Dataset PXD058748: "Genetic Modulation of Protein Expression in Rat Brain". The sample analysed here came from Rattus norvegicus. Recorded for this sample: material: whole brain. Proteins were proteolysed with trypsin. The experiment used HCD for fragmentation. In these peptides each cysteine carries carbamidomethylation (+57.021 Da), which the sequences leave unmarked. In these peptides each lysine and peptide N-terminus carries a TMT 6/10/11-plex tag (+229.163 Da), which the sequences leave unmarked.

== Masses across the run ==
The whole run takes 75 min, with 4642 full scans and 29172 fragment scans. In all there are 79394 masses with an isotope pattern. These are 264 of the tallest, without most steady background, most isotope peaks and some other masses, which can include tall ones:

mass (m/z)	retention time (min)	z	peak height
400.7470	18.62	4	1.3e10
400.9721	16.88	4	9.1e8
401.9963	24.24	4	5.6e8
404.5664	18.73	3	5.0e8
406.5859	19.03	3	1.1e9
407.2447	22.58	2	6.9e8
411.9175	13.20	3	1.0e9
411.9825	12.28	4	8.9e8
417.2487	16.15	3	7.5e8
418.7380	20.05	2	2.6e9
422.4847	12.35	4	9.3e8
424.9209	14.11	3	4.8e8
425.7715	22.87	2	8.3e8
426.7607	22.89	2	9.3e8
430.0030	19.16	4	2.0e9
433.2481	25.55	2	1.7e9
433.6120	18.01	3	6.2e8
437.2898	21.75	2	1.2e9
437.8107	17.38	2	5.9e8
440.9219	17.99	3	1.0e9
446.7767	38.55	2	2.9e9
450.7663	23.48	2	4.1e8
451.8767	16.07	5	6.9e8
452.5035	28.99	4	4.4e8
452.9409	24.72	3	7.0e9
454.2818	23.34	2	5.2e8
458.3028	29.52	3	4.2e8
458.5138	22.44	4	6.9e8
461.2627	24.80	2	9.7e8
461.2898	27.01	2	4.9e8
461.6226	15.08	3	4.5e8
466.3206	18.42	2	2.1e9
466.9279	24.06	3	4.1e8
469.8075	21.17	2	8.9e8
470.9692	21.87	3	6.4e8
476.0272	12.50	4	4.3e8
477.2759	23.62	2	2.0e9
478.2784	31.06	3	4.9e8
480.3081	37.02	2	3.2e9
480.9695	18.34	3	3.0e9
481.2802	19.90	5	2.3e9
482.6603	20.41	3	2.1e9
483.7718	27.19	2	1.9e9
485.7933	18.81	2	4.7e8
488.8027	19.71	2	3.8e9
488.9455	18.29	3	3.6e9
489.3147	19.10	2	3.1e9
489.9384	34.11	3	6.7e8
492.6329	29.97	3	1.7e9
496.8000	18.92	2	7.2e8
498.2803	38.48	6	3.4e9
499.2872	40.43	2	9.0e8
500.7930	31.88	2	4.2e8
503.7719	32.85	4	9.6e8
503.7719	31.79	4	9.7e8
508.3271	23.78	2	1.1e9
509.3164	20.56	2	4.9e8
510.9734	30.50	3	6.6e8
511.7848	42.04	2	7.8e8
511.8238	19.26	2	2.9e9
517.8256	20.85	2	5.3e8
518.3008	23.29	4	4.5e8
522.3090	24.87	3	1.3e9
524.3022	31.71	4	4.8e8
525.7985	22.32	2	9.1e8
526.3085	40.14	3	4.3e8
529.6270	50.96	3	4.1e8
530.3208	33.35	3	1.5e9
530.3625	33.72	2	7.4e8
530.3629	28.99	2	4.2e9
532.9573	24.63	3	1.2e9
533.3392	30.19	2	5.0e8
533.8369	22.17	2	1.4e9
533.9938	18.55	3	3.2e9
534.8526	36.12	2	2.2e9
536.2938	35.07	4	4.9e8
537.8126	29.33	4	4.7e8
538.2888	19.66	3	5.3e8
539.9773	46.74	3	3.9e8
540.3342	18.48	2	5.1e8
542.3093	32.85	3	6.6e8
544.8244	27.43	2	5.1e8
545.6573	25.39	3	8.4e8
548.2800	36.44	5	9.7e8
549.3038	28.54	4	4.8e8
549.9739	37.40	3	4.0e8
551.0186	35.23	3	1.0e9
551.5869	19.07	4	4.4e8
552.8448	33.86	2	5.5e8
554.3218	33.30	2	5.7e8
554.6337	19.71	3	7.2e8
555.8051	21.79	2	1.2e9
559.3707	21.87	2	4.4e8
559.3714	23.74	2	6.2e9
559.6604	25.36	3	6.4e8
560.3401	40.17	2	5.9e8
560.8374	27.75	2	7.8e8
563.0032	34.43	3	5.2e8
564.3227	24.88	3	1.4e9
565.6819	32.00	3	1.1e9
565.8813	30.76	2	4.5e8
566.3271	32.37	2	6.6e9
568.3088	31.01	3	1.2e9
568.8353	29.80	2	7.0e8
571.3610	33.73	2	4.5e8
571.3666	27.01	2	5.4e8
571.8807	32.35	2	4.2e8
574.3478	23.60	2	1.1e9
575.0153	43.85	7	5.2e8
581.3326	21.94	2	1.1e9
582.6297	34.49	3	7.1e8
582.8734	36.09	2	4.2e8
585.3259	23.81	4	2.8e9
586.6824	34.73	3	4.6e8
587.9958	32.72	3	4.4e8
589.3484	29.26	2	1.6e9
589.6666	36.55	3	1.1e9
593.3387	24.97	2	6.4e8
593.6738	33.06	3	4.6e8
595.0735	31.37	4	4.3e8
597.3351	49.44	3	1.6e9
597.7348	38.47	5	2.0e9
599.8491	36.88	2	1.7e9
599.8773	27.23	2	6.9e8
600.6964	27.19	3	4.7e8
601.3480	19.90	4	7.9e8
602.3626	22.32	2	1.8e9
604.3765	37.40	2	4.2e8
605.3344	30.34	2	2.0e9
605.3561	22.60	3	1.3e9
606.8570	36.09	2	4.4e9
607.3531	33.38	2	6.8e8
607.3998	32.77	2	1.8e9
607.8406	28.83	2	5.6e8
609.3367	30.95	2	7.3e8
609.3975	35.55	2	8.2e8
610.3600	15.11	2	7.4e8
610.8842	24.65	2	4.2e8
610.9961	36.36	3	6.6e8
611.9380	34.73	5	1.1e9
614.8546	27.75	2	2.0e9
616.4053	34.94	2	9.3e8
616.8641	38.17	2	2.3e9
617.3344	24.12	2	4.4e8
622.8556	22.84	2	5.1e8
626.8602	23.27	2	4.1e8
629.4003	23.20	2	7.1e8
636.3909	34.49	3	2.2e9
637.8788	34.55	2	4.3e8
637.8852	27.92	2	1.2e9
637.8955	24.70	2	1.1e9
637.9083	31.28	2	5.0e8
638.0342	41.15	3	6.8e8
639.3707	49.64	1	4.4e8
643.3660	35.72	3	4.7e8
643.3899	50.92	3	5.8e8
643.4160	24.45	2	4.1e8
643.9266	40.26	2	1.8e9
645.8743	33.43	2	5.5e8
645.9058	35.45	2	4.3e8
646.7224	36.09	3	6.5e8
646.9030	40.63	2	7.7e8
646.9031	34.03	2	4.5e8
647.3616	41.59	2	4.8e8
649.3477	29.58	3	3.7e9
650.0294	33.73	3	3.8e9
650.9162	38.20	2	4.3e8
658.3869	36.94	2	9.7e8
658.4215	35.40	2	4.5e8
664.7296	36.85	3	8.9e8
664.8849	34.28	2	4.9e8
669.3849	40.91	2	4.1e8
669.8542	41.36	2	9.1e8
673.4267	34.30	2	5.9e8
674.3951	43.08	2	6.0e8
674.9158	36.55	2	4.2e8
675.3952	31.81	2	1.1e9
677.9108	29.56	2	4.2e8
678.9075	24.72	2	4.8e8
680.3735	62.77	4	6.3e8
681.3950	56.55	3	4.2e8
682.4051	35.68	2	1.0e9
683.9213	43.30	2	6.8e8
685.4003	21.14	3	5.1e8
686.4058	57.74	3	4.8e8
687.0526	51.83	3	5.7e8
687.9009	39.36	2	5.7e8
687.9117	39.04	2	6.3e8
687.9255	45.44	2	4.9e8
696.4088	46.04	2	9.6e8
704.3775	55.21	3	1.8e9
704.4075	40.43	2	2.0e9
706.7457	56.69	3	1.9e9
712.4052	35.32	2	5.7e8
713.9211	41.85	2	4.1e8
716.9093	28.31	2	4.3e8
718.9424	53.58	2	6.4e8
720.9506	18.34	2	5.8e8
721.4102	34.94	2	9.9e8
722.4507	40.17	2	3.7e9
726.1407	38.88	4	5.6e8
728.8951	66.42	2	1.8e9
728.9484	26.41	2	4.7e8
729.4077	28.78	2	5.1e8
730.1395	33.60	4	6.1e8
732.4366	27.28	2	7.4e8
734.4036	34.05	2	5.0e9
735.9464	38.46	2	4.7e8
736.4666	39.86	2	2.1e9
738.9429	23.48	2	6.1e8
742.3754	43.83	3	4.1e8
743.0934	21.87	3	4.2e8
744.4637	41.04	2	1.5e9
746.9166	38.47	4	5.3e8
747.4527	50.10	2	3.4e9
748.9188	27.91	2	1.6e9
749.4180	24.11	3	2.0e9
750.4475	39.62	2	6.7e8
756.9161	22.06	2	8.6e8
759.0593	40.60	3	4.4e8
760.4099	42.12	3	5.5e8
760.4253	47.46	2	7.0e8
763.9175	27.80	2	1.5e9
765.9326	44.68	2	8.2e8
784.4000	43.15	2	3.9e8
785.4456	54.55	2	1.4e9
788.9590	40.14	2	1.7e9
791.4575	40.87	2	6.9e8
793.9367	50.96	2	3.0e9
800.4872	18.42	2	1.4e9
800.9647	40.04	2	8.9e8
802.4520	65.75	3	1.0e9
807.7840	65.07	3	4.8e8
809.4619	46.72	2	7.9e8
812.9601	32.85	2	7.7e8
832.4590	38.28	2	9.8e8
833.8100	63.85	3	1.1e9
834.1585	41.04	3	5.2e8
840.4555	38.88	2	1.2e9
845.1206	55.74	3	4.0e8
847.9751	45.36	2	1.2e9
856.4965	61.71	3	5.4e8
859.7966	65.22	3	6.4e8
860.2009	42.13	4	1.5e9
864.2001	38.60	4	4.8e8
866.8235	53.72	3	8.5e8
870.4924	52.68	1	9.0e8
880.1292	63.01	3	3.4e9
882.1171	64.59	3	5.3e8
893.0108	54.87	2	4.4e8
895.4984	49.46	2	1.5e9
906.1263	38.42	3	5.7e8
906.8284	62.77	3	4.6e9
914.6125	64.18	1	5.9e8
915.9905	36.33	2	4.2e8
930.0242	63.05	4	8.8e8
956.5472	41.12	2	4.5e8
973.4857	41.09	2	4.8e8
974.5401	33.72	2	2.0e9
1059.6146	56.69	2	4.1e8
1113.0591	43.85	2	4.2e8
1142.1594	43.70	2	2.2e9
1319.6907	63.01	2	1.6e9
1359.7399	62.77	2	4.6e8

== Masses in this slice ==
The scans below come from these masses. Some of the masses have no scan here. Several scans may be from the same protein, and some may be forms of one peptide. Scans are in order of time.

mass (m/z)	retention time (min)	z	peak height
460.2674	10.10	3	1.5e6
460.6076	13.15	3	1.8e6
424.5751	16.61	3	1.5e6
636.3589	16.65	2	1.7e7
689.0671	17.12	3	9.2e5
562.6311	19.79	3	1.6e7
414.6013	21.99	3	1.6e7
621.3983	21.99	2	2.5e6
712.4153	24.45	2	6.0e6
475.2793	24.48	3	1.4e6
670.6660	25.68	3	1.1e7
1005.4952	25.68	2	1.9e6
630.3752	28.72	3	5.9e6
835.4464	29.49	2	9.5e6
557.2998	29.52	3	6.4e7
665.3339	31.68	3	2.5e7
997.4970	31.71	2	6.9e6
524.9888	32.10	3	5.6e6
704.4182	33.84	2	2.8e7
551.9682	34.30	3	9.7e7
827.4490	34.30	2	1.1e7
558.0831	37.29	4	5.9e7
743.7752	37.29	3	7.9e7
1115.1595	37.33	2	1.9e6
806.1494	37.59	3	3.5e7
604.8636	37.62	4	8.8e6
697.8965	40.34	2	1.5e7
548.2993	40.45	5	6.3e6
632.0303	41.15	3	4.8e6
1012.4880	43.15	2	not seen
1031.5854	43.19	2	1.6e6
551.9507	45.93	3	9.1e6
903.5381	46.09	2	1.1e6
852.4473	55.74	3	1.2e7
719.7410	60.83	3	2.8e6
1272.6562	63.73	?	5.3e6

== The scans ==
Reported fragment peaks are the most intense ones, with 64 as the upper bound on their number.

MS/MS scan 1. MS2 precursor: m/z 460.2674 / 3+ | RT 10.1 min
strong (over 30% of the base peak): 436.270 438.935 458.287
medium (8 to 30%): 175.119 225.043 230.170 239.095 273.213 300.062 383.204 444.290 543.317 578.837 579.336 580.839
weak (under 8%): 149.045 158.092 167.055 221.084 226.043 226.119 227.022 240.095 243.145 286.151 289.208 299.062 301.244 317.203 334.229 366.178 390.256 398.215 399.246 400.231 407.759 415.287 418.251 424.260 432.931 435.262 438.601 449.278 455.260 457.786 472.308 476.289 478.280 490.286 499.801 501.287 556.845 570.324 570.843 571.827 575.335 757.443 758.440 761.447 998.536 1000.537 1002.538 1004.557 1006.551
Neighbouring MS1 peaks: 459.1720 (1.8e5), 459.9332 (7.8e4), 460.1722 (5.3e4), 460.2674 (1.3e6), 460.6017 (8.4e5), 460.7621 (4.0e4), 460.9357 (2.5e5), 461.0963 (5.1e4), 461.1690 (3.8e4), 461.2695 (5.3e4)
Ion assignments:
- 175.119: y1
- 400.231: y3
- 407.759: y5++
- 317.203: b1
- 418.251: b2
- 490.286: b5++
- 158.092: y1-NH3
- 286.151: y2-NH3
- 383.204: y3-NH3
- 399.246: y5-NH3++
- 501.287: b3-CH4SO
- 289.208: a1
- 390.256: a2
- 438.935: precursor-CH4SO+++
- 230.170: tag ion
Candidate sequences:
* STM[+15.9949]GKPQR [high, 90%]
Source protein: Large ribosomal subunit protein uL1 (Rpl10a, P62907)

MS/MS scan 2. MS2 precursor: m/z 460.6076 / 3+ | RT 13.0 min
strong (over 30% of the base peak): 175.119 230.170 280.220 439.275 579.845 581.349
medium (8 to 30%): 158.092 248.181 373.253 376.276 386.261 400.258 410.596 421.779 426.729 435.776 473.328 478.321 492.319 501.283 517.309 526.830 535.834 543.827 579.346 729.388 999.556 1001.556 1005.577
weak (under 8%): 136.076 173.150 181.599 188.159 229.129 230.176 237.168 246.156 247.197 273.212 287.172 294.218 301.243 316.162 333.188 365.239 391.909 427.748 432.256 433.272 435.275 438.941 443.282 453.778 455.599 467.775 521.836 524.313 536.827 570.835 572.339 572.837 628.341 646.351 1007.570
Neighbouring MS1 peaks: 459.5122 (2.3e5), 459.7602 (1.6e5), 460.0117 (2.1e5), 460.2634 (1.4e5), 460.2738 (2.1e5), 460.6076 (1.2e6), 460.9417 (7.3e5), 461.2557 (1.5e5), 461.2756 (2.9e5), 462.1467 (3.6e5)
Ion assignments:
- 175.119: y1
- 246.156: y2
- 333.188: y3
- 517.309: y5
- 646.351: y6
- 294.218: b1++
- 432.256: b3++
- 467.775: b4++
- 524.313: b5++
- 158.092: y1-NH3
- 229.129: y2-NH3
- 316.162: y3-NH3
- 628.341: y6-H2O
- 729.388: y7-CH4SO
- 439.275: precursor-CH4SO+++
- 230.170: tag ion
Candidate sequences:
* KM[+15.9949]EALSAR [high, 90%]
Source protein: Calmodulin-regulated spectrin-associated protein 1 (Camsap1, D3Z8E6)

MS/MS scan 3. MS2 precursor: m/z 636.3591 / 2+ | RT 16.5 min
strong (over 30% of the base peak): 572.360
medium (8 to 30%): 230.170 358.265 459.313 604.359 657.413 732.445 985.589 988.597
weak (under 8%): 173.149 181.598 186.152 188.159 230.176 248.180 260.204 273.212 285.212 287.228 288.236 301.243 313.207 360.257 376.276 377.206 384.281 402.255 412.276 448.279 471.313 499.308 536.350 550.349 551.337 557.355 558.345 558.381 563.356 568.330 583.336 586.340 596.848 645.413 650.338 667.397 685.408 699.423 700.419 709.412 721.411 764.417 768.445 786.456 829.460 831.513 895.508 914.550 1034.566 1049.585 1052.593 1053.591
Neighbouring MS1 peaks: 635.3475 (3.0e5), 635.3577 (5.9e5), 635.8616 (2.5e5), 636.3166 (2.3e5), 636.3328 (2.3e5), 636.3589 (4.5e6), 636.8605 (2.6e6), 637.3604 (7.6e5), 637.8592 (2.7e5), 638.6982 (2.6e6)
Ion assignments:
- 376.276: y1
- 709.412: y4
- 895.508: y6
- 377.206: b1
- 650.338: b4
- 358.265: y1-H2O
- 459.313: y2-CH4SO
- 558.381: y3-CH4SO
- 645.413: y4-CH4SO
- 732.445: y5-CH4SO
- 831.513: y6-CH4SO
- 412.276: b2-CH4SO
- 499.308: b3-CH4SO
- 586.340: b4-CH4SO
- 685.408: b5-CH4SO
- 448.279: a2
- 604.359: precursor-CH4SO++
- 230.170: tag ion
Candidate sequences:
* M[+15.9949]VSSVM[+15.9949]K [high, 90%]
Source protein: Hippocalcin-like protein 1 (Hpcal1, P62749) (or a close relative)

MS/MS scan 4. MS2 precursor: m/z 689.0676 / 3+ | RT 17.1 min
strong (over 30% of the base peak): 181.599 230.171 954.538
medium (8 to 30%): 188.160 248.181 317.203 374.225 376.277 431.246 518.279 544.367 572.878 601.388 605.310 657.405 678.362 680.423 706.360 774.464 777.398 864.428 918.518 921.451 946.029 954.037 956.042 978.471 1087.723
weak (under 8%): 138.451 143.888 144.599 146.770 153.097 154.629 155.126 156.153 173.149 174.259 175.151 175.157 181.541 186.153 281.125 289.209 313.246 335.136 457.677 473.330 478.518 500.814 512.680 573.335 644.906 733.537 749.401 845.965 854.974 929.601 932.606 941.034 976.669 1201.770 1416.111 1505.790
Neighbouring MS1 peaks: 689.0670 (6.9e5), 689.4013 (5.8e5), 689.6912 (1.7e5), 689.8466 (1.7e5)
Ion assignments:
- 376.277: y1
- 733.537: y2
- 1087.723: y6
- 544.367: y6++
- 572.878: y7++
- 1201.770: y8
- 601.388: y8++
- 644.906: y9++
- 680.423: y10++
- 774.464: y12++
- 317.203: b1
- 374.225: b2
- 431.246: b3
- 518.279: b4
- 605.310: b5
- 706.360: b6
- 777.398: b7
- 864.428: b8
- 921.451: b9
- 978.471: b10
- 289.209: a1
- 678.362: a6
- 749.401: a7
- 230.171: tag ion
Candidate sequences:
* SGGSSTASGGPGSLKK [very high, 99%]
Source protein: Splicing factor, arginine/serine-rich 19 (Scaf1, Q63624)

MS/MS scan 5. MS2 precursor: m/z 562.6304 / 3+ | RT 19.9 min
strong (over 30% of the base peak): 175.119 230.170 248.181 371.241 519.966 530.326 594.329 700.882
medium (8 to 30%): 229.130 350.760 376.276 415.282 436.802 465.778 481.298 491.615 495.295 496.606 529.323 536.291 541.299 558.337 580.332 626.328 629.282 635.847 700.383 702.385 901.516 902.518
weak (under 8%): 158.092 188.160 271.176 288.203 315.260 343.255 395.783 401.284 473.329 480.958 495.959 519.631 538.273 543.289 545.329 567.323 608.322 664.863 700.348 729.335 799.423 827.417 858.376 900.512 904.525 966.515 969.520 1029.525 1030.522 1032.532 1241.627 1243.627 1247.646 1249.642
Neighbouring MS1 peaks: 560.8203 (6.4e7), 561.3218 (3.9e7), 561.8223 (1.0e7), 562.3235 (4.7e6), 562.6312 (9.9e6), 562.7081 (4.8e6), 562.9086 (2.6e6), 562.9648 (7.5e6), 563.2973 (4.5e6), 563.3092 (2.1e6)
Ion assignments:
- 175.119: y1
- 288.203: y2
- 343.255: b1
- 350.760: b2++
- 415.282: b3++
- 495.295: b4++
- 626.328: b6++
- 158.092: y1-NH3
- 271.176: y2-NH3
- 371.241: y3-CH4SO
- 315.260: a1
- 541.299: precursor-CH4SO+++
- 230.170: tag ion
Candidate sequences:
* LKECM[+15.9949]DM[+15.9949]LR [high, 90%]
Source protein: Glutaminase kidney isoform, mitochondrial (Gls, P13264)

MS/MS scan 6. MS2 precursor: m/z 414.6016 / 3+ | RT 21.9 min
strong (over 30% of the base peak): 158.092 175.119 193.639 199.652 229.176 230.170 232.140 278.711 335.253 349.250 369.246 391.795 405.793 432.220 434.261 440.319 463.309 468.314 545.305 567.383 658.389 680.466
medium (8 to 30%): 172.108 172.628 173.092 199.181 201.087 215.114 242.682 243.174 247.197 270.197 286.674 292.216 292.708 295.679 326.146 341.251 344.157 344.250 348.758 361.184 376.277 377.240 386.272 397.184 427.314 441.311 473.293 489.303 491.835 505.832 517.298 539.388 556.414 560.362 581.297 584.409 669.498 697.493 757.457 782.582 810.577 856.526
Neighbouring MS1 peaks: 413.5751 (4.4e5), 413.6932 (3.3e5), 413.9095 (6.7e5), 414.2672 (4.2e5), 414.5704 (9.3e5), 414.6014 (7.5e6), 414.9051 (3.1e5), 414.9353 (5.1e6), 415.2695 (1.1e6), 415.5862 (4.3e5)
Ion assignments:
- 175.119: y1
- 232.140: y2
- 361.184: y3
- 432.220: y4
- 545.305: y5
- 658.389: y6
- 757.457: y7
- 856.526: y8
- 386.272: b1
- 193.639: b1++
- 243.174: b2++
- 584.409: b3
- 292.708: b3++
- 697.493: b4
- 349.250: b4++
- 810.577: b5
- 405.793: b5++
- 441.311: b6++
- 505.832: b7++
- 158.092: y1-NH3
- 215.114: y2-NH3
- 344.157: y3-NH3
- 468.314: b2-NH3
- 567.383: b3-NH3
- 680.466: b4-NH3
- 556.414: a3
- 669.498: a4
- 782.582: a5
- 173.092: AE-CO internal
- 201.087: AE internal
- 230.170: tag ion
Candidate sequences:
* RVVLLAEGR [very high, 99%]
Source protein: S-adenosylhomocysteine hydrolase-like protein 1 (Ahcyl1, B5DFN2)

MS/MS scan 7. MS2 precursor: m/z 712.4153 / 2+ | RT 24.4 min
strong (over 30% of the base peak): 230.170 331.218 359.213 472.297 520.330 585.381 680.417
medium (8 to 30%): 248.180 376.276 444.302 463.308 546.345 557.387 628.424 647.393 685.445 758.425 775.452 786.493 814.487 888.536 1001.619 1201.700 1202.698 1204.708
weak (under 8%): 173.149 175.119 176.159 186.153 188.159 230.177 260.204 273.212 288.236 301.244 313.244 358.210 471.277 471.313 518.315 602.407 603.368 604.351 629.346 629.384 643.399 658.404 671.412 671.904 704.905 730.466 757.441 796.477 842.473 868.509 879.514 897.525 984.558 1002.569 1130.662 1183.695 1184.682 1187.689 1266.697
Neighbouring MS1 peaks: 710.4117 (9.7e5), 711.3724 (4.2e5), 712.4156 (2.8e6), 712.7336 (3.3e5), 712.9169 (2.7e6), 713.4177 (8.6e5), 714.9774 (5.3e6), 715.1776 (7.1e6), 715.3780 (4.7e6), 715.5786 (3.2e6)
Ion assignments:
- 376.276: y1
- 463.308: y2
- 359.213: b1
- 472.297: b2
- 585.381: b3
- 814.487: b5
- 546.345: y3-CH4SO
- 647.393: y4-CH4SO
- 775.452: y5-CH4SO
- 888.536: y6-CH4SO
- 1001.619: y7-CH4SO
- 796.477: b5-H2O
- 897.525: b6-CH4SO
- 984.558: b7-CH4SO
- 331.218: a1
- 444.302: a2
- 557.387: a3
- 786.493: a5
- 680.417: precursor-CH4SO++
- 230.170: tag ion
Candidate sequences:
* EILQTM[+15.9949]SK [very high, 99%]
Source protein: Polyribonucleotide nucleotidyltransferase 1, mitochondrial (Pnpt1, G3V6G7)

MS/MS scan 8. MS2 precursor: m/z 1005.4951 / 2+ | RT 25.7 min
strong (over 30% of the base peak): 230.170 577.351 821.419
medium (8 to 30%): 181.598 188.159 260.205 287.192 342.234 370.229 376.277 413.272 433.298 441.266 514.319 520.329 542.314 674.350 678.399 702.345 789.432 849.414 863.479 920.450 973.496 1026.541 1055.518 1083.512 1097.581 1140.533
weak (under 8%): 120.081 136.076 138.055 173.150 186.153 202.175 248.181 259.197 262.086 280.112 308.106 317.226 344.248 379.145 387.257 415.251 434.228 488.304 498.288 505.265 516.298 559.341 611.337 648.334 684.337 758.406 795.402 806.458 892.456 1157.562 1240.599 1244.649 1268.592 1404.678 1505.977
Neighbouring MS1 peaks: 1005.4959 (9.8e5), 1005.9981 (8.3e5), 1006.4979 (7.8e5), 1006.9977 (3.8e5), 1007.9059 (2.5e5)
Ion assignments:
- 376.277: y1
- 433.298: y2
- 520.329: y3
- 577.351: y4
- 678.399: y5
- 806.458: y6
- 863.479: y7
- 1026.541: y8
- 1097.581: y9
- 1244.649: y10
- 1404.678: y11
- 287.192: b1
- 434.228: b2
- 505.265: b3
- 559.341: y4-H2O
- 789.432: y6-NH3
- 370.229: b2-CH4SO
- 441.266: b3-CH4SO
- 542.314: b4-CH4SO
- 702.345: b5-CH4SO
- 849.414: b6-CH4SO
- 920.450: b7-CH4SO
- 1083.512: b8-CH4SO
- 1140.533: b9-CH4SO
- 1268.592: b10-CH4SO
- 259.197: a1
- 973.496: precursor-CH4SO++
- 379.145: CFA internal
- 120.081: Imm-F
- 136.076: Imm-Y
- 230.170: tag ion
Candidate sequences:
* GM[+15.9949]ATCFAYGQTGSGK [very high, 99%]
Source protein: Kinesin-like protein KIF2A (Kif2a, Q9WV63) (or a close relative)

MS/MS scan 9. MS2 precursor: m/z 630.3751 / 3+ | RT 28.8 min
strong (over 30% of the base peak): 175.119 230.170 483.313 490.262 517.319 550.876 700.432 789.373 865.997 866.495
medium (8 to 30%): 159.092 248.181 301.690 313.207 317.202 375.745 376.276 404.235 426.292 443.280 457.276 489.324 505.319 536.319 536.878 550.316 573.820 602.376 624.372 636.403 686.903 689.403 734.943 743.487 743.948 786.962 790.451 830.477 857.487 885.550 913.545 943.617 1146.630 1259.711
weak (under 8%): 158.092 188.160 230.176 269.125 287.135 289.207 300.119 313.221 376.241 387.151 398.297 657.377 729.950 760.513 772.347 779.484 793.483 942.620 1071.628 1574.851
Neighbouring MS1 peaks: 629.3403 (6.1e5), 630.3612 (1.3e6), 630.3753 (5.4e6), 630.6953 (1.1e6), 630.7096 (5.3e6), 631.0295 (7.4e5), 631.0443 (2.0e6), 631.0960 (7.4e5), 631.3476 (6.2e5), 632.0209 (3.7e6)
Ion assignments:
- 175.119: y1
- 490.262: y4
- 789.373: y7
- 1146.630: y8
- 573.820: y8++
- 1259.711: y9
- 686.903: y10++
- 786.962: y12++
- 317.202: b1
- 404.235: b2
- 517.319: b3
- 743.487: b5
- 550.876: b6++
- 700.432: b9++
- 743.948: b10++
- 793.483: b11++
- 158.092: y1-NH3
- 287.135: y2-NH3
- 772.347: y7-NH3
- 734.943: b10-H2O++
- 289.207: a1
- 376.241: a2
- 489.324: a3
- 624.372: precursor-H2O+++
- 300.119: PSD internal
- 387.151: PSDS internal
- 657.377: KPSD internal
- 230.170: tag ion
Candidate sequences:
* SSILIKPSDSVER [very high, 99%]
Source protein: Leucine zipper protein 1 (Luzp1, Q9ESV1)

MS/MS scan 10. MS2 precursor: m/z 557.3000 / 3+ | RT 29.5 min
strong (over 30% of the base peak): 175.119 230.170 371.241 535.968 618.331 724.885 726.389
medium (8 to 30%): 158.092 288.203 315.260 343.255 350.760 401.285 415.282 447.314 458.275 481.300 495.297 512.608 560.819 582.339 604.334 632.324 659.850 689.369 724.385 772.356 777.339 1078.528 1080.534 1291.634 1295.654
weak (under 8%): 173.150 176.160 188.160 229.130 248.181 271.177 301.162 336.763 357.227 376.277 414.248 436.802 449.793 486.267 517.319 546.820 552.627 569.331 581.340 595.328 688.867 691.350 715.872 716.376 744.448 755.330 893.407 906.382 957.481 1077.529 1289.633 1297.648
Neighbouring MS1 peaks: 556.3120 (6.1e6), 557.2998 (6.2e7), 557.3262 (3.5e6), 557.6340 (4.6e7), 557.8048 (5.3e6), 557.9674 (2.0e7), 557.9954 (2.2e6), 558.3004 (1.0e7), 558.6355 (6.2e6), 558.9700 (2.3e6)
Compared with scan 5, this peptide measures about 15.99 Da lighter. The peaks in common include that scan's b1, b2++, b3++, b4++, y1 and y2. Shifted by that mass, divided by the ion's charge: scan 5's b6++ to 618.331.
Ion assignments:
- 175.119: y1
- 288.203: y2
- 343.255: b1
- 350.760: b2++
- 415.282: b3++
- 495.297: b4++
- 560.819: b5++
- 618.331: b6++
- 158.092: y1-NH3
- 271.177: y2-NH3
- 371.241: y3-CH4SO
- 486.267: y4-CH4SO
- 777.339: y6-CH4SO
- 906.382: y7-CH4SO
- 315.260: a1
- 535.968: precursor-CH4SO+++
- 230.170: tag ion
Candidate sequences:
* LKECMDM[+15.9949]LR [high, 95%]
Source protein: Glutaminase kidney isoform, mitochondrial (Gls, P13264)

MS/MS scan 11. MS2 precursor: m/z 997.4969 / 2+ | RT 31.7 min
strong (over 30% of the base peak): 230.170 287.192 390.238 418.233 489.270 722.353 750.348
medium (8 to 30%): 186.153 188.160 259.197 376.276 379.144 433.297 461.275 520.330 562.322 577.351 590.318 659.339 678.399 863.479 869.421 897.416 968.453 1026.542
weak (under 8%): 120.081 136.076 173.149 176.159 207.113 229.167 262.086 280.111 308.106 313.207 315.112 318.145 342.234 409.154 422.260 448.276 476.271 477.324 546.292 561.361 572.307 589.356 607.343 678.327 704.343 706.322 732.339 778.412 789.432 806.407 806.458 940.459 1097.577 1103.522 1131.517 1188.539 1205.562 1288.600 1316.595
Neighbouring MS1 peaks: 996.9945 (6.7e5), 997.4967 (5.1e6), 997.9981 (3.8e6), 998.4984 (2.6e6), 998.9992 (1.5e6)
Relative to scan 8, the neutral mass is about 16.00 Da lighter. Recurring here: scan 8's y2, y3, y4, y5, y6, y7, y8 and y9. Shifted by that mass: that scan's b2 to 418.233, b3 to 489.270.
Ion assignments:
- 376.276: y1
- 433.297: y2
- 520.330: y3
- 577.351: y4
- 678.399: y5
- 806.458: y6
- 863.479: y7
- 1026.542: y8
- 1097.577: y9
- 287.192: b1
- 418.233: b2
- 489.270: b3
- 590.318: b4
- 750.348: b5
- 897.416: b6
- 968.453: b7
- 1131.517: b8
- 1188.539: b9
- 1316.595: b10
- 789.432: y6-NH3
- 572.307: b4-H2O
- 732.339: b5-H2O
- 259.197: a1
- 390.238: a2
- 461.275: a3
- 562.322: a4
- 722.353: a5
- 869.421: a6
- 940.459: a7
- 1103.522: a8
- 1288.600: a10
- 262.086: TC internal
- 280.111: CF-CO internal
- 308.106: CF internal
- 379.144: CFA internal
- 409.154: TCF internal
- 120.081: Imm-F
- 136.076: Imm-Y
- 230.170: tag ion
Candidate sequences:
* GMATCFAYGQTGSGK [very high, 99%]
Source protein: Kinesin-like protein KIF2A (Kif2a, Q9WV63) (or a close relative)

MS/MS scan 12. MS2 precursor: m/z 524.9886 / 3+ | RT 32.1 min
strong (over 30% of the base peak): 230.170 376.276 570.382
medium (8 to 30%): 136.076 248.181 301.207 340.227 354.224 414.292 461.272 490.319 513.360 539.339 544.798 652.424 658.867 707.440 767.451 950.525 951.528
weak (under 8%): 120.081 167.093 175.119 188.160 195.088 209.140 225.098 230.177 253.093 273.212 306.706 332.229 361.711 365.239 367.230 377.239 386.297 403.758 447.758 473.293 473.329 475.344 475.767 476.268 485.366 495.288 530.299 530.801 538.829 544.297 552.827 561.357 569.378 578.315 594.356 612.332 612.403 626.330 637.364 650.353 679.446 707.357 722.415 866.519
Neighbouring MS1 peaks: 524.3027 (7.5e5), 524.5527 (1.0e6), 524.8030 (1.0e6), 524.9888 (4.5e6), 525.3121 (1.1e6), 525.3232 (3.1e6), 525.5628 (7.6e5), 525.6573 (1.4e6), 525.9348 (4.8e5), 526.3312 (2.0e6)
Ion assignments:
- 376.276: y1
- 539.339: y2
- 652.424: y3
- 767.451: y4
- 866.519: y5
- 530.801: y7++
- 301.207: b1
- 414.292: b2
- 513.360: b3
- 570.382: b4
- 707.440: b5
- 354.224: b5++
- 403.758: b6++
- 461.272: b7++
- 273.212: a1
- 386.297: a2
- 485.366: a3
- 679.446: a5
- 167.093: GH-CO internal
- 195.088: GH internal
- 136.076: Imm-Y
- 230.170: tag ion
Candidate sequences:
* AIVGHVDLYK [very high, 99%]
Source protein: Solute carrier family 25 member 14 (Slc25a14, A0A8I6A296)

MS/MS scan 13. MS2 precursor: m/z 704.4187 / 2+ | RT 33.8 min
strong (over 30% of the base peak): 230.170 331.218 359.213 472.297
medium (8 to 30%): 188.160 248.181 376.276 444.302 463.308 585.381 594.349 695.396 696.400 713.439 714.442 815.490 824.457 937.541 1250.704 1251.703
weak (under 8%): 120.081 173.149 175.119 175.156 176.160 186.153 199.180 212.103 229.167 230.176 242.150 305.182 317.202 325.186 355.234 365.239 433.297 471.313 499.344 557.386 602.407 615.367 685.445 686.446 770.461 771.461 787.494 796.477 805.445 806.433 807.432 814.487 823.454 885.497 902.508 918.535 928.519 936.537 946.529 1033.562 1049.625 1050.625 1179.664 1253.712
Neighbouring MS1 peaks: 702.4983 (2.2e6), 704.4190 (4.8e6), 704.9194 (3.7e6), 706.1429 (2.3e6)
Compared with scan 7, the neutral mass is about 15.99 Da lighter. Shared peaks include scan 7's b1, b2, b3, b5, y1 and y2.
Ion assignments:
- 376.276: y1
- 463.308: y2
- 594.349: y3
- 695.396: y4
- 823.454: y5
- 936.537: y6
- 1049.625: y7
- 359.213: b1
- 472.297: b2
- 585.381: b3
- 713.439: b4
- 814.487: b5
- 805.445: y5-H2O
- 806.433: y5-NH3
- 918.535: y6-H2O
- 796.477: b5-H2O
- 331.218: a1
- 444.302: a2
- 557.386: a3
- 685.445: a4
- 242.150: LQ internal
- 355.234: ILQ internal
- 230.170: tag ion
Candidate sequences:
* EILQTMSK [very high, 99%]
Source protein: Polyribonucleotide nucleotidyltransferase 1, mitochondrial (Pnpt1, G3V6G7)

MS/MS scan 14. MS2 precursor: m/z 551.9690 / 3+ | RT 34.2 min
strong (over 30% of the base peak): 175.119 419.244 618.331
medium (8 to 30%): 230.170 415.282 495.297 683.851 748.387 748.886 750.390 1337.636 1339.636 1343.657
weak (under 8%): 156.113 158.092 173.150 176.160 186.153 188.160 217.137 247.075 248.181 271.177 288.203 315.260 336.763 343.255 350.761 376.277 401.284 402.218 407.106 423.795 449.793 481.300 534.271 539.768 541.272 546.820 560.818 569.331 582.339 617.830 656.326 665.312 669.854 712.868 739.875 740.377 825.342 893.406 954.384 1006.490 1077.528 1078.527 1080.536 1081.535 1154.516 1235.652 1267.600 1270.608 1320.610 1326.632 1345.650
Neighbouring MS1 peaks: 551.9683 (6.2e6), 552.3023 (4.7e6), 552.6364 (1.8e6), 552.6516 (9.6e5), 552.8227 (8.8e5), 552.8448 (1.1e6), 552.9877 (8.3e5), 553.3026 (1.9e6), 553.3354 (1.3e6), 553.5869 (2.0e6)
Compared with scan 10, this peptide measures about 15.99 Da lighter. Recurring here: that scan's b1, b2++, b3++, b4++, b5++, b6++, y1 and y2.
Ion assignments:
- 175.119: y1
- 288.203: y2
- 419.244: y3
- 534.271: y4
- 665.312: y5
- 825.342: y6
- 954.384: y7
- 656.326: y8++
- 343.255: b1
- 350.761: b2++
- 415.282: b3++
- 495.297: b4++
- 560.818: b5++
- 1235.652: b6
- 618.331: b6++
- 683.851: b7++
- 158.092: y1-NH3
- 271.177: y2-NH3
- 402.218: y3-NH3
- 315.260: a1
- 247.075: MD internal
- 407.106: CMD internal
- 230.170: tag ion
Candidate sequences:
* LKECMDMLR [very high, 99%]
Source protein: Glutaminase kidney isoform, mitochondrial (Gls, P13264)

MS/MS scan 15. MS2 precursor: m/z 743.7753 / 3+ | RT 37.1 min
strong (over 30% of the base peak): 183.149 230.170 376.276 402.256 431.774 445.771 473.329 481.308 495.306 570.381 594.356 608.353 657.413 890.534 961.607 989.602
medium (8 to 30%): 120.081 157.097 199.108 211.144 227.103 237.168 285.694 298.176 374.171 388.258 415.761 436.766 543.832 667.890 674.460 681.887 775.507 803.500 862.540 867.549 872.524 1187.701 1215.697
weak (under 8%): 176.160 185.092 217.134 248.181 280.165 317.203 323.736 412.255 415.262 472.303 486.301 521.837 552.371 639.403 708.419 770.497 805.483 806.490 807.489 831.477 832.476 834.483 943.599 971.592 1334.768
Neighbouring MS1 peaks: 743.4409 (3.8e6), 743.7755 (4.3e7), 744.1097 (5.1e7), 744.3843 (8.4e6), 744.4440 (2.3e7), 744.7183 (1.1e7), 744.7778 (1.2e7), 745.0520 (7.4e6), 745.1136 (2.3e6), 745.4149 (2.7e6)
Ion assignments:
- 376.276: y1
- 473.329: y2
- 237.168: y2++
- 570.381: y3
- 285.694: y3++
- 657.413: y4
- 770.497: y5
- 867.549: y6
- 317.203: b1
- 674.460: b2
- 803.500: b3
- 402.256: b3++
- 890.534: b4
- 445.771: b4++
- 989.602: b5
- 495.306: b5++
- 543.832: b6++
- 1215.697: b7
- 608.353: b7++
- 681.887: b8++
- 552.371: y3-H2O
- 639.403: y4-H2O
- 872.524: b4-H2O
- 436.766: b4-H2O++
- 971.592: b5-H2O
- 486.301: b5-H2O++
- 775.507: a3
- 862.540: a4
- 961.607: a5
- 1187.701: a7
- 157.097: SP-CO internal
- 183.149: PL-CO internal
- 185.092: SP internal
- 199.108: PE-CO internal
- 211.144: PL internal
- 227.103: PE internal
- 280.165: PLS-H2O internal
- 298.176: PLS internal
- 374.171: PEF internal
- 120.081: Imm-F
- 230.170: tag ion
Candidate sequences:
* SKESVPEFPLSPPK [very high, 99%]
Source protein: Stathmin (Stmn1, P13668)

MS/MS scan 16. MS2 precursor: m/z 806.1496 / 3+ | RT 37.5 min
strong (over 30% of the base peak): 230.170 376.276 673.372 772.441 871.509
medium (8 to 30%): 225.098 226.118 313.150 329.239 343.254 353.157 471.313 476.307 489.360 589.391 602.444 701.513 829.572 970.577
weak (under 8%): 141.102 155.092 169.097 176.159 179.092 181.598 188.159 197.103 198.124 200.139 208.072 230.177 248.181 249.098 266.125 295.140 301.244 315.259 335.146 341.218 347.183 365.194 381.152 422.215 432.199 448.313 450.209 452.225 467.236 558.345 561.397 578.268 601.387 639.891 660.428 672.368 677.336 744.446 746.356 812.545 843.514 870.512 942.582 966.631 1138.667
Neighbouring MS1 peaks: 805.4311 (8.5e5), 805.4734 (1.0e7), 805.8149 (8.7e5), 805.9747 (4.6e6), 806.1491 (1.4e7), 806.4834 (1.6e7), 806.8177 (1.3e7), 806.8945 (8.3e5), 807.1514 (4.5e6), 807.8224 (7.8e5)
Ion assignments:
- 376.276: y1
- 489.360: y2
- 602.444: y3
- 701.513: y4
- 829.572: y5
- 966.631: y6
- 639.891: y9++
- 343.254: b1
- 471.313: b2
- 558.345: b3
- 673.372: b4
- 772.441: b5
- 871.509: b6
- 970.577: b7
- 1138.667: b9
- 812.545: y5-NH3
- 315.259: a1
- 744.446: a5
- 843.514: a6
- 942.582: a7
- 141.102: PA-CO internal
- 169.097: PA internal
- 197.103: SH-CO internal
- 198.124: PQ-CO internal
- 225.098: SH internal
- 226.118: PQ internal
- 266.125: HQ internal
- 295.140: PQS-H2O internal
- 313.150: PQS internal
- 335.146: QSH-H2O internal
- 341.218: QVL internal
- 353.157: QSH internal
- 365.194: HQV internal
- 450.209: PQSH internal
- 452.225: SHQV internal
- 578.268: PQSHQ internal
- 677.336: PQSHQV internal
- 230.170: tag ion
Candidate sequences:
* LQSDVVVPAPQSHQVLIK [very high, 99%]
Source protein: Quinone oxidoreductase (Cryz, Q6AYT0)

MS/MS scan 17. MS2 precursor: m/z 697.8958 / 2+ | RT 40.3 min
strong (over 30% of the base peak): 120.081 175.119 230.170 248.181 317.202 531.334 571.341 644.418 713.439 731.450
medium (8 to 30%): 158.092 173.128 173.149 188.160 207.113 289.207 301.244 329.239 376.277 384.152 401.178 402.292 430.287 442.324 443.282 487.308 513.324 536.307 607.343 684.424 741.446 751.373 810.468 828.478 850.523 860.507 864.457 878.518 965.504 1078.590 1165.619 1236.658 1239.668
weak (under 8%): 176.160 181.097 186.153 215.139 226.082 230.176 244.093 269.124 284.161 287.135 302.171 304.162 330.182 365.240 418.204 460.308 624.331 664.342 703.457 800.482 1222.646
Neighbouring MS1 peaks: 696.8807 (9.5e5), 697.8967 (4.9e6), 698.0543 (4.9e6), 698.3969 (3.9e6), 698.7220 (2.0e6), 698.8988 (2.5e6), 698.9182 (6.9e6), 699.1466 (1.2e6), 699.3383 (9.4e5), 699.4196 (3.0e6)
Ion assignments:
- 175.119: y1
- 304.162: y2
- 418.204: y3
- 664.342: y5
- 751.373: y6
- 864.457: y7
- 965.504: y8
- 1078.590: y9
- 317.202: b1
- 430.287: b2
- 531.334: b3
- 644.418: b4
- 731.450: b5
- 878.518: b6
- 158.092: y1-NH3
- 287.135: y2-NH3
- 401.178: y3-NH3
- 513.324: b3-H2O
- 713.439: b5-H2O
- 860.507: b6-H2O
- 289.207: a1
- 402.292: a2
- 703.457: a5
- 850.523: a6
- 215.139: LT internal
- 226.082: NE-H2O internal
- 244.093: NE internal
- 284.161: TLS-H2O internal
- 302.171: TLS internal
- 120.081: Imm-F
- 230.170: tag ion
Candidate sequences:
* SLTLSFVNER [very high, 99%]
Source protein: Leucine zipper protein 1 (Luzp1, Q9ESV1)

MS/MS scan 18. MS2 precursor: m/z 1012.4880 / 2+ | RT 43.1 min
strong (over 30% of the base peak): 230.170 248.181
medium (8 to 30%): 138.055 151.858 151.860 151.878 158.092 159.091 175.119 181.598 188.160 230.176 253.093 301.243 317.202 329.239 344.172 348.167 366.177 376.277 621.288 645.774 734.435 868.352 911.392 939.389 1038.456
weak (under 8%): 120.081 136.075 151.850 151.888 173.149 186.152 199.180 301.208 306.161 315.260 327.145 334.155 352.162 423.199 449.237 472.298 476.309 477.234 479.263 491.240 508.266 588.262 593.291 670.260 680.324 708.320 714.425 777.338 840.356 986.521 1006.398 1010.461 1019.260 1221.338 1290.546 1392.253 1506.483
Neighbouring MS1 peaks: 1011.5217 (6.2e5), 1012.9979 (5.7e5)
Ion assignments:
- 175.119: y1
- 508.266: y3
- 734.435: y5
- 986.521: y7
- 317.202: b1
- 477.234: b2
- 621.288: b4
- 708.320: b5
- 868.352: b6
- 939.389: b7
- 1038.456: b8
- 588.262: b9++
- 1290.546: b10
- 645.774: b10++
- 158.092: y1-NH3
- 344.172: y2-NH3
- 491.240: y3-NH3
- 449.237: a2
- 593.291: a4
- 680.324: a5
- 840.356: a6
- 911.392: a7
- 1010.461: a8
- 352.162: VHD internal
- 366.177: HDL internal
- 423.199: AVHD internal
- 479.263: HDLI internal
- 120.081: Imm-F
- 159.091: Imm-W
- 230.170: tag ion
Candidate sequences:
* SCGSSCAVHDLIFWR [very high, 99%]
Source protein: Isoform 2 of Reticulon-3 (Rtn3, Q6RJR6-2) (or a close relative)

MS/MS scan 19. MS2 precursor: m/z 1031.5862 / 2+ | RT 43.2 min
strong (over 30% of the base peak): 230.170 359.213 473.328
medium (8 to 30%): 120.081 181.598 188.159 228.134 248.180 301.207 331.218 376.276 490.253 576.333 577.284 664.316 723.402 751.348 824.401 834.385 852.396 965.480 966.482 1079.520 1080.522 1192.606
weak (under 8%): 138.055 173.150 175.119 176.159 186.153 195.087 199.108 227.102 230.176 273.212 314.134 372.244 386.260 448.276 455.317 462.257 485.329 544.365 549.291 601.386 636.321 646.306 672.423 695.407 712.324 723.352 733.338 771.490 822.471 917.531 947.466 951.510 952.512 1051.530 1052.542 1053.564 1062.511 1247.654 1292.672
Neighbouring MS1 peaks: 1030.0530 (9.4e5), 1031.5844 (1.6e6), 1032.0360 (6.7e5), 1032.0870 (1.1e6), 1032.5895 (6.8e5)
Ion assignments:
- 376.276: y1
- 473.328: y2
- 544.365: y3
- 601.386: y4
- 672.423: y5
- 771.490: y6
- 359.213: b1
- 490.253: b2
- 577.284: b3
- 664.316: b4
- 751.348: b5
- 852.396: b6
- 965.480: b7
- 1079.520: b8
- 1192.606: b9
- 455.317: y2-H2O
- 646.306: b4-H2O
- 733.338: b5-H2O
- 834.385: b6-H2O
- 947.466: b7-H2O
- 331.218: a1
- 462.257: a2
- 549.291: a3
- 636.321: a4
- 723.352: a5
- 824.401: a6
- 1051.530: a8
- 228.134: LN internal
- 230.170: tag ion
- 966.482: b7 13C
- 1052.542: a8 13C
- 1080.522: b8 13C
Candidate sequences:
* EMSSSTLNLVVAGAPK [very high, 99%]
Source protein: Polyribonucleotide nucleotidyltransferase 1, mitochondrial (Pnpt1, G3V6G7)

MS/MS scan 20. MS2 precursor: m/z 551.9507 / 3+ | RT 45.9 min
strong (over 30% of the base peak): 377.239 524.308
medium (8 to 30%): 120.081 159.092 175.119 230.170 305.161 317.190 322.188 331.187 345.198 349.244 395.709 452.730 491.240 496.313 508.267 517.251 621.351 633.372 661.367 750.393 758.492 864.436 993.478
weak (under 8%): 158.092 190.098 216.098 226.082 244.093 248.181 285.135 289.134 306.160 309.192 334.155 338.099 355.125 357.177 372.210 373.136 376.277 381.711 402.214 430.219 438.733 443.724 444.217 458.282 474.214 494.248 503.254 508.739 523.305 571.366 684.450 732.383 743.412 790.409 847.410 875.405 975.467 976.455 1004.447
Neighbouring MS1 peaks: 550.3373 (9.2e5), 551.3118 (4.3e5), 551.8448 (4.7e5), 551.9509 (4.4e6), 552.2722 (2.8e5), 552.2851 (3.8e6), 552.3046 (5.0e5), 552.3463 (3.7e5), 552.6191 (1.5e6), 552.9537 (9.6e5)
Ion assignments:
- 175.119: y1
- 322.188: y2
- 508.267: y3
- 621.351: y4
- 750.393: y5
- 864.436: y6
- 993.478: y7
- 377.239: b1
- 524.308: b2
- 661.367: b3
- 331.187: b3++
- 790.409: b4
- 395.709: b4++
- 452.730: b5++
- 517.251: b6++
- 158.092: y1-NH3
- 305.161: y2-NH3
- 491.240: y3-NH3
- 732.383: y5-H2O
- 847.410: y6-NH3
- 975.467: y7-H2O
- 976.455: y7-NH3
- 443.724: b5-H2O++
- 444.217: b5-NH3++
- 508.739: b6-NH3++
- 349.244: a1
- 496.313: a2
- 633.372: a3
- 216.098: EN-CO internal
- 226.082: EN-H2O internal
- 244.093: EN internal
- 285.135: FH internal
- 306.160: WF-CO internal
- 334.155: WF internal
- 355.125: ENE-H2O internal
- 357.177: NEI internal
- 373.136: ENE internal
- 120.081: Imm-F
- 159.092: Imm-W
- 230.170: tag ion
Candidate sequences:
* FFHENEIWFR [very high, 99%]
Source protein: Coagulation factor XII (F12, D3ZTE0)

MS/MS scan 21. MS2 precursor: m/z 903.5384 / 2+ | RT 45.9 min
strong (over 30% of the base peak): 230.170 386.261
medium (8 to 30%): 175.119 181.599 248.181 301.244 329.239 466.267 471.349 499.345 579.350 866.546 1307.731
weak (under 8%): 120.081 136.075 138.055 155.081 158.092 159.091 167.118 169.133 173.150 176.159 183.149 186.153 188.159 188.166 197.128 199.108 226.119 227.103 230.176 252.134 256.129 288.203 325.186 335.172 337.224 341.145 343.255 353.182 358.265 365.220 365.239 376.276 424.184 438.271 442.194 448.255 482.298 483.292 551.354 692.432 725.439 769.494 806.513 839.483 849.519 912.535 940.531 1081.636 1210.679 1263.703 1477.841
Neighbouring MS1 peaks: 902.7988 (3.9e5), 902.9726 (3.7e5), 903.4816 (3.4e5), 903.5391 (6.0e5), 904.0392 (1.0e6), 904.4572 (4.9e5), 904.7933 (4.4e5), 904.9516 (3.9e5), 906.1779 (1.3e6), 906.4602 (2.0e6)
Ion assignments:
- 175.119: y1
- 288.203: y2
- 769.494: y7
- 866.546: y8
- 1081.636: y10
- 1210.679: y11
- 1307.731: y12
- 1477.841: y14
- 329.239: b1
- 386.261: b2
- 499.345: b3
- 725.439: b5
- 839.483: b6
- 940.531: b7
- 158.092: y1-NH3
- 849.519: y8-NH3
- 301.244: a1
- 358.265: a2
- 471.349: a3
- 912.535: a7
- 155.081: PG internal
- 199.108: TP internal
- 227.103: PE internal
- 252.134: PPG internal
- 256.129: PGT internal
- 341.145: PEN internal
- 353.182: TPPG internal
- 442.194: PENT internal
- 466.267: PPGTL internal
- 482.298: PGTLL internal
- 579.350: PPGTLL internal
- 230.170: tag ion
Candidate sequences:
* VGLPENTPPGTLLLR [very high, 99%]
Source protein: Protocadherin gamma-C5 (Pcdhgc5, C6JUM5)

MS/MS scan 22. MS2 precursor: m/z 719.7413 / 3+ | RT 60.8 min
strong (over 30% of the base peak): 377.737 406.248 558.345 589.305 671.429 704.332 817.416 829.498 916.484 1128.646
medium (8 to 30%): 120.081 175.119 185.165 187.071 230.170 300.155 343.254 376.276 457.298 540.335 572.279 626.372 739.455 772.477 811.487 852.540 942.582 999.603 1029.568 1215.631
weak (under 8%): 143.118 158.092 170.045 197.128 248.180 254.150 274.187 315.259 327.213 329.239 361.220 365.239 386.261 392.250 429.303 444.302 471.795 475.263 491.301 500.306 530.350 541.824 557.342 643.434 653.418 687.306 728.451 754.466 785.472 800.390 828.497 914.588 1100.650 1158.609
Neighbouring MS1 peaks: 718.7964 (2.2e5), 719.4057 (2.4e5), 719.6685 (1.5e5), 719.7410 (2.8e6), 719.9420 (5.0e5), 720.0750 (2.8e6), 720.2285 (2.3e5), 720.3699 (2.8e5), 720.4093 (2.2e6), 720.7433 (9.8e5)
Ion assignments:
- 175.119: y1
- 274.187: y2
- 361.220: y3
- 475.263: y4
- 589.305: y5
- 704.332: y6
- 817.416: y7
- 916.484: y8
- 1029.568: y9
- 1158.609: y10
- 1215.631: y11
- 329.239: b1
- 386.261: b2
- 457.298: b3
- 558.345: b4
- 671.429: b5
- 772.477: b6
- 829.498: b7
- 942.582: b8
- 999.603: b9
- 1128.646: b10
- 158.092: y1-NH3
- 572.279: y5-NH3
- 687.306: y6-NH3
- 800.390: y7-NH3
- 540.335: b4-H2O
- 653.418: b5-H2O
- 754.466: b6-H2O
- 811.487: b7-H2O
- 429.303: a3
- 530.350: a4
- 643.434: a5
- 914.588: a8
- 1100.650: a10
- 187.071: GE internal
- 300.155: IGE internal
- 230.170: tag ion
Candidate sequences:
* VGATLTGIGELVLDNNSVR [very high, 99%]
Source protein: Mitochondrial ubiquitin ligase activator of NFKB 1 (Mul1, A6ITH8)

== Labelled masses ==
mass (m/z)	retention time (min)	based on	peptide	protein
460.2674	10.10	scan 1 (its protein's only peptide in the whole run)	STM[+15.9949]GKPQR	Rpl10a (rests on one peptide)
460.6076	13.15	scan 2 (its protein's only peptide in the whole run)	KM[+15.9949]EALSAR	Camsap1 (rests on one peptide)
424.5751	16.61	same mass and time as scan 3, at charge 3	M[+15.9949]VSSVM[+15.9949]K	Hpcal1 (or a close relative)
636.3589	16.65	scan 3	M[+15.9949]VSSVM[+15.9949]K	Hpcal1 (or a close relative)
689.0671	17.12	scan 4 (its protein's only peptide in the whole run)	SGGSSTASGGPGSLKK	Scaf1 (rests on one peptide)
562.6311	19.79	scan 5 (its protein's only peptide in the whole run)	LKECM[+15.9949]DM[+15.9949]LR	Gls (rests on one peptide)
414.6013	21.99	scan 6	RVVLLAEGR	Ahcyl1
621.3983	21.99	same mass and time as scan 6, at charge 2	RVVLLAEGR	Ahcyl1
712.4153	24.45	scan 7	EILQTM[+15.9949]SK	Pnpt1
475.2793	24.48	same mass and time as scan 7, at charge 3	EILQTM[+15.9949]SK	Pnpt1
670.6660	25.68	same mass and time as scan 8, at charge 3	GM[+15.9949]ATCFAYGQTGSGK	Kif2a (or a close relative)
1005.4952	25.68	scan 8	GM[+15.9949]ATCFAYGQTGSGK	Kif2a (or a close relative)
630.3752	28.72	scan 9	SSILIKPSDSVER	Luzp1
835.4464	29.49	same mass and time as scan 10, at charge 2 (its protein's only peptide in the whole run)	LKECMDM[+15.9949]LR	Gls (rests on one peptide)
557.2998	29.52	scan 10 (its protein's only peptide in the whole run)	LKECMDM[+15.9949]LR	Gls (rests on one peptide)
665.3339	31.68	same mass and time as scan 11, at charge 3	GMATCFAYGQTGSGK	Kif2a (or a close relative)
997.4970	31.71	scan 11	GMATCFAYGQTGSGK	Kif2a (or a close relative)
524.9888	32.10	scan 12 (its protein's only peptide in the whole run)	AIVGHVDLYK	Slc25a14 (rests on one peptide)
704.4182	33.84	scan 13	EILQTMSK	Pnpt1
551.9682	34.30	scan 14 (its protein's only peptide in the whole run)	LKECMDMLR	Gls (rests on one peptide)
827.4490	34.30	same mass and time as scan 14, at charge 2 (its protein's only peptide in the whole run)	LKECMDMLR	Gls (rests on one peptide)
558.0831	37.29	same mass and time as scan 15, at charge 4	SKESVPEFPLSPPK	Stmn1
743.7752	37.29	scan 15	SKESVPEFPLSPPK	Stmn1
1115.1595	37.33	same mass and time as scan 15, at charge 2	SKESVPEFPLSPPK	Stmn1
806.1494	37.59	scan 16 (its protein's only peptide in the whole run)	LQSDVVVPAPQSHQVLIK	Cryz (rests on one peptide)
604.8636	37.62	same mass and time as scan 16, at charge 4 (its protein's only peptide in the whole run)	LQSDVVVPAPQSHQVLIK	Cryz (rests on one peptide)
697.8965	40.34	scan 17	SLTLSFVNER	Luzp1
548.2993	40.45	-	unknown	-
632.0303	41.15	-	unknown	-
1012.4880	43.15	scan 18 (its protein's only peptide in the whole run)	SCGSSCAVHDLIFWR	Rtn3 (or a close relative) (rests on one peptide)
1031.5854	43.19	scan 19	EMSSSTLNLVVAGAPK	Pnpt1
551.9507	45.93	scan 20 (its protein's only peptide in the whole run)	FFHENEIWFR	F12 (rests on one peptide)
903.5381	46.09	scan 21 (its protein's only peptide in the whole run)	VGLPENTPPGTLLLR	Pcdhgc5 (rests on one peptide)
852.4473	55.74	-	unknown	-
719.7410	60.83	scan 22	VGATLTGIGELVLDNNSVR	Mul1
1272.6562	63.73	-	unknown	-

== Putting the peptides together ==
- Scans 7, 13 and 19: 2 peptides of Polyribonucleotide nucleotidyltransferase 1, mitochondrial (Pnpt1, G3V6G7). These scans cover residues 208-223 and 584-591 of its 784 residues.
- Scans 9 and 17: 2 peptides of Leucine zipper protein 1 (Luzp1, Q9ESV1). These scans cover residues 188-197 and 878-890 of its 1051 residues.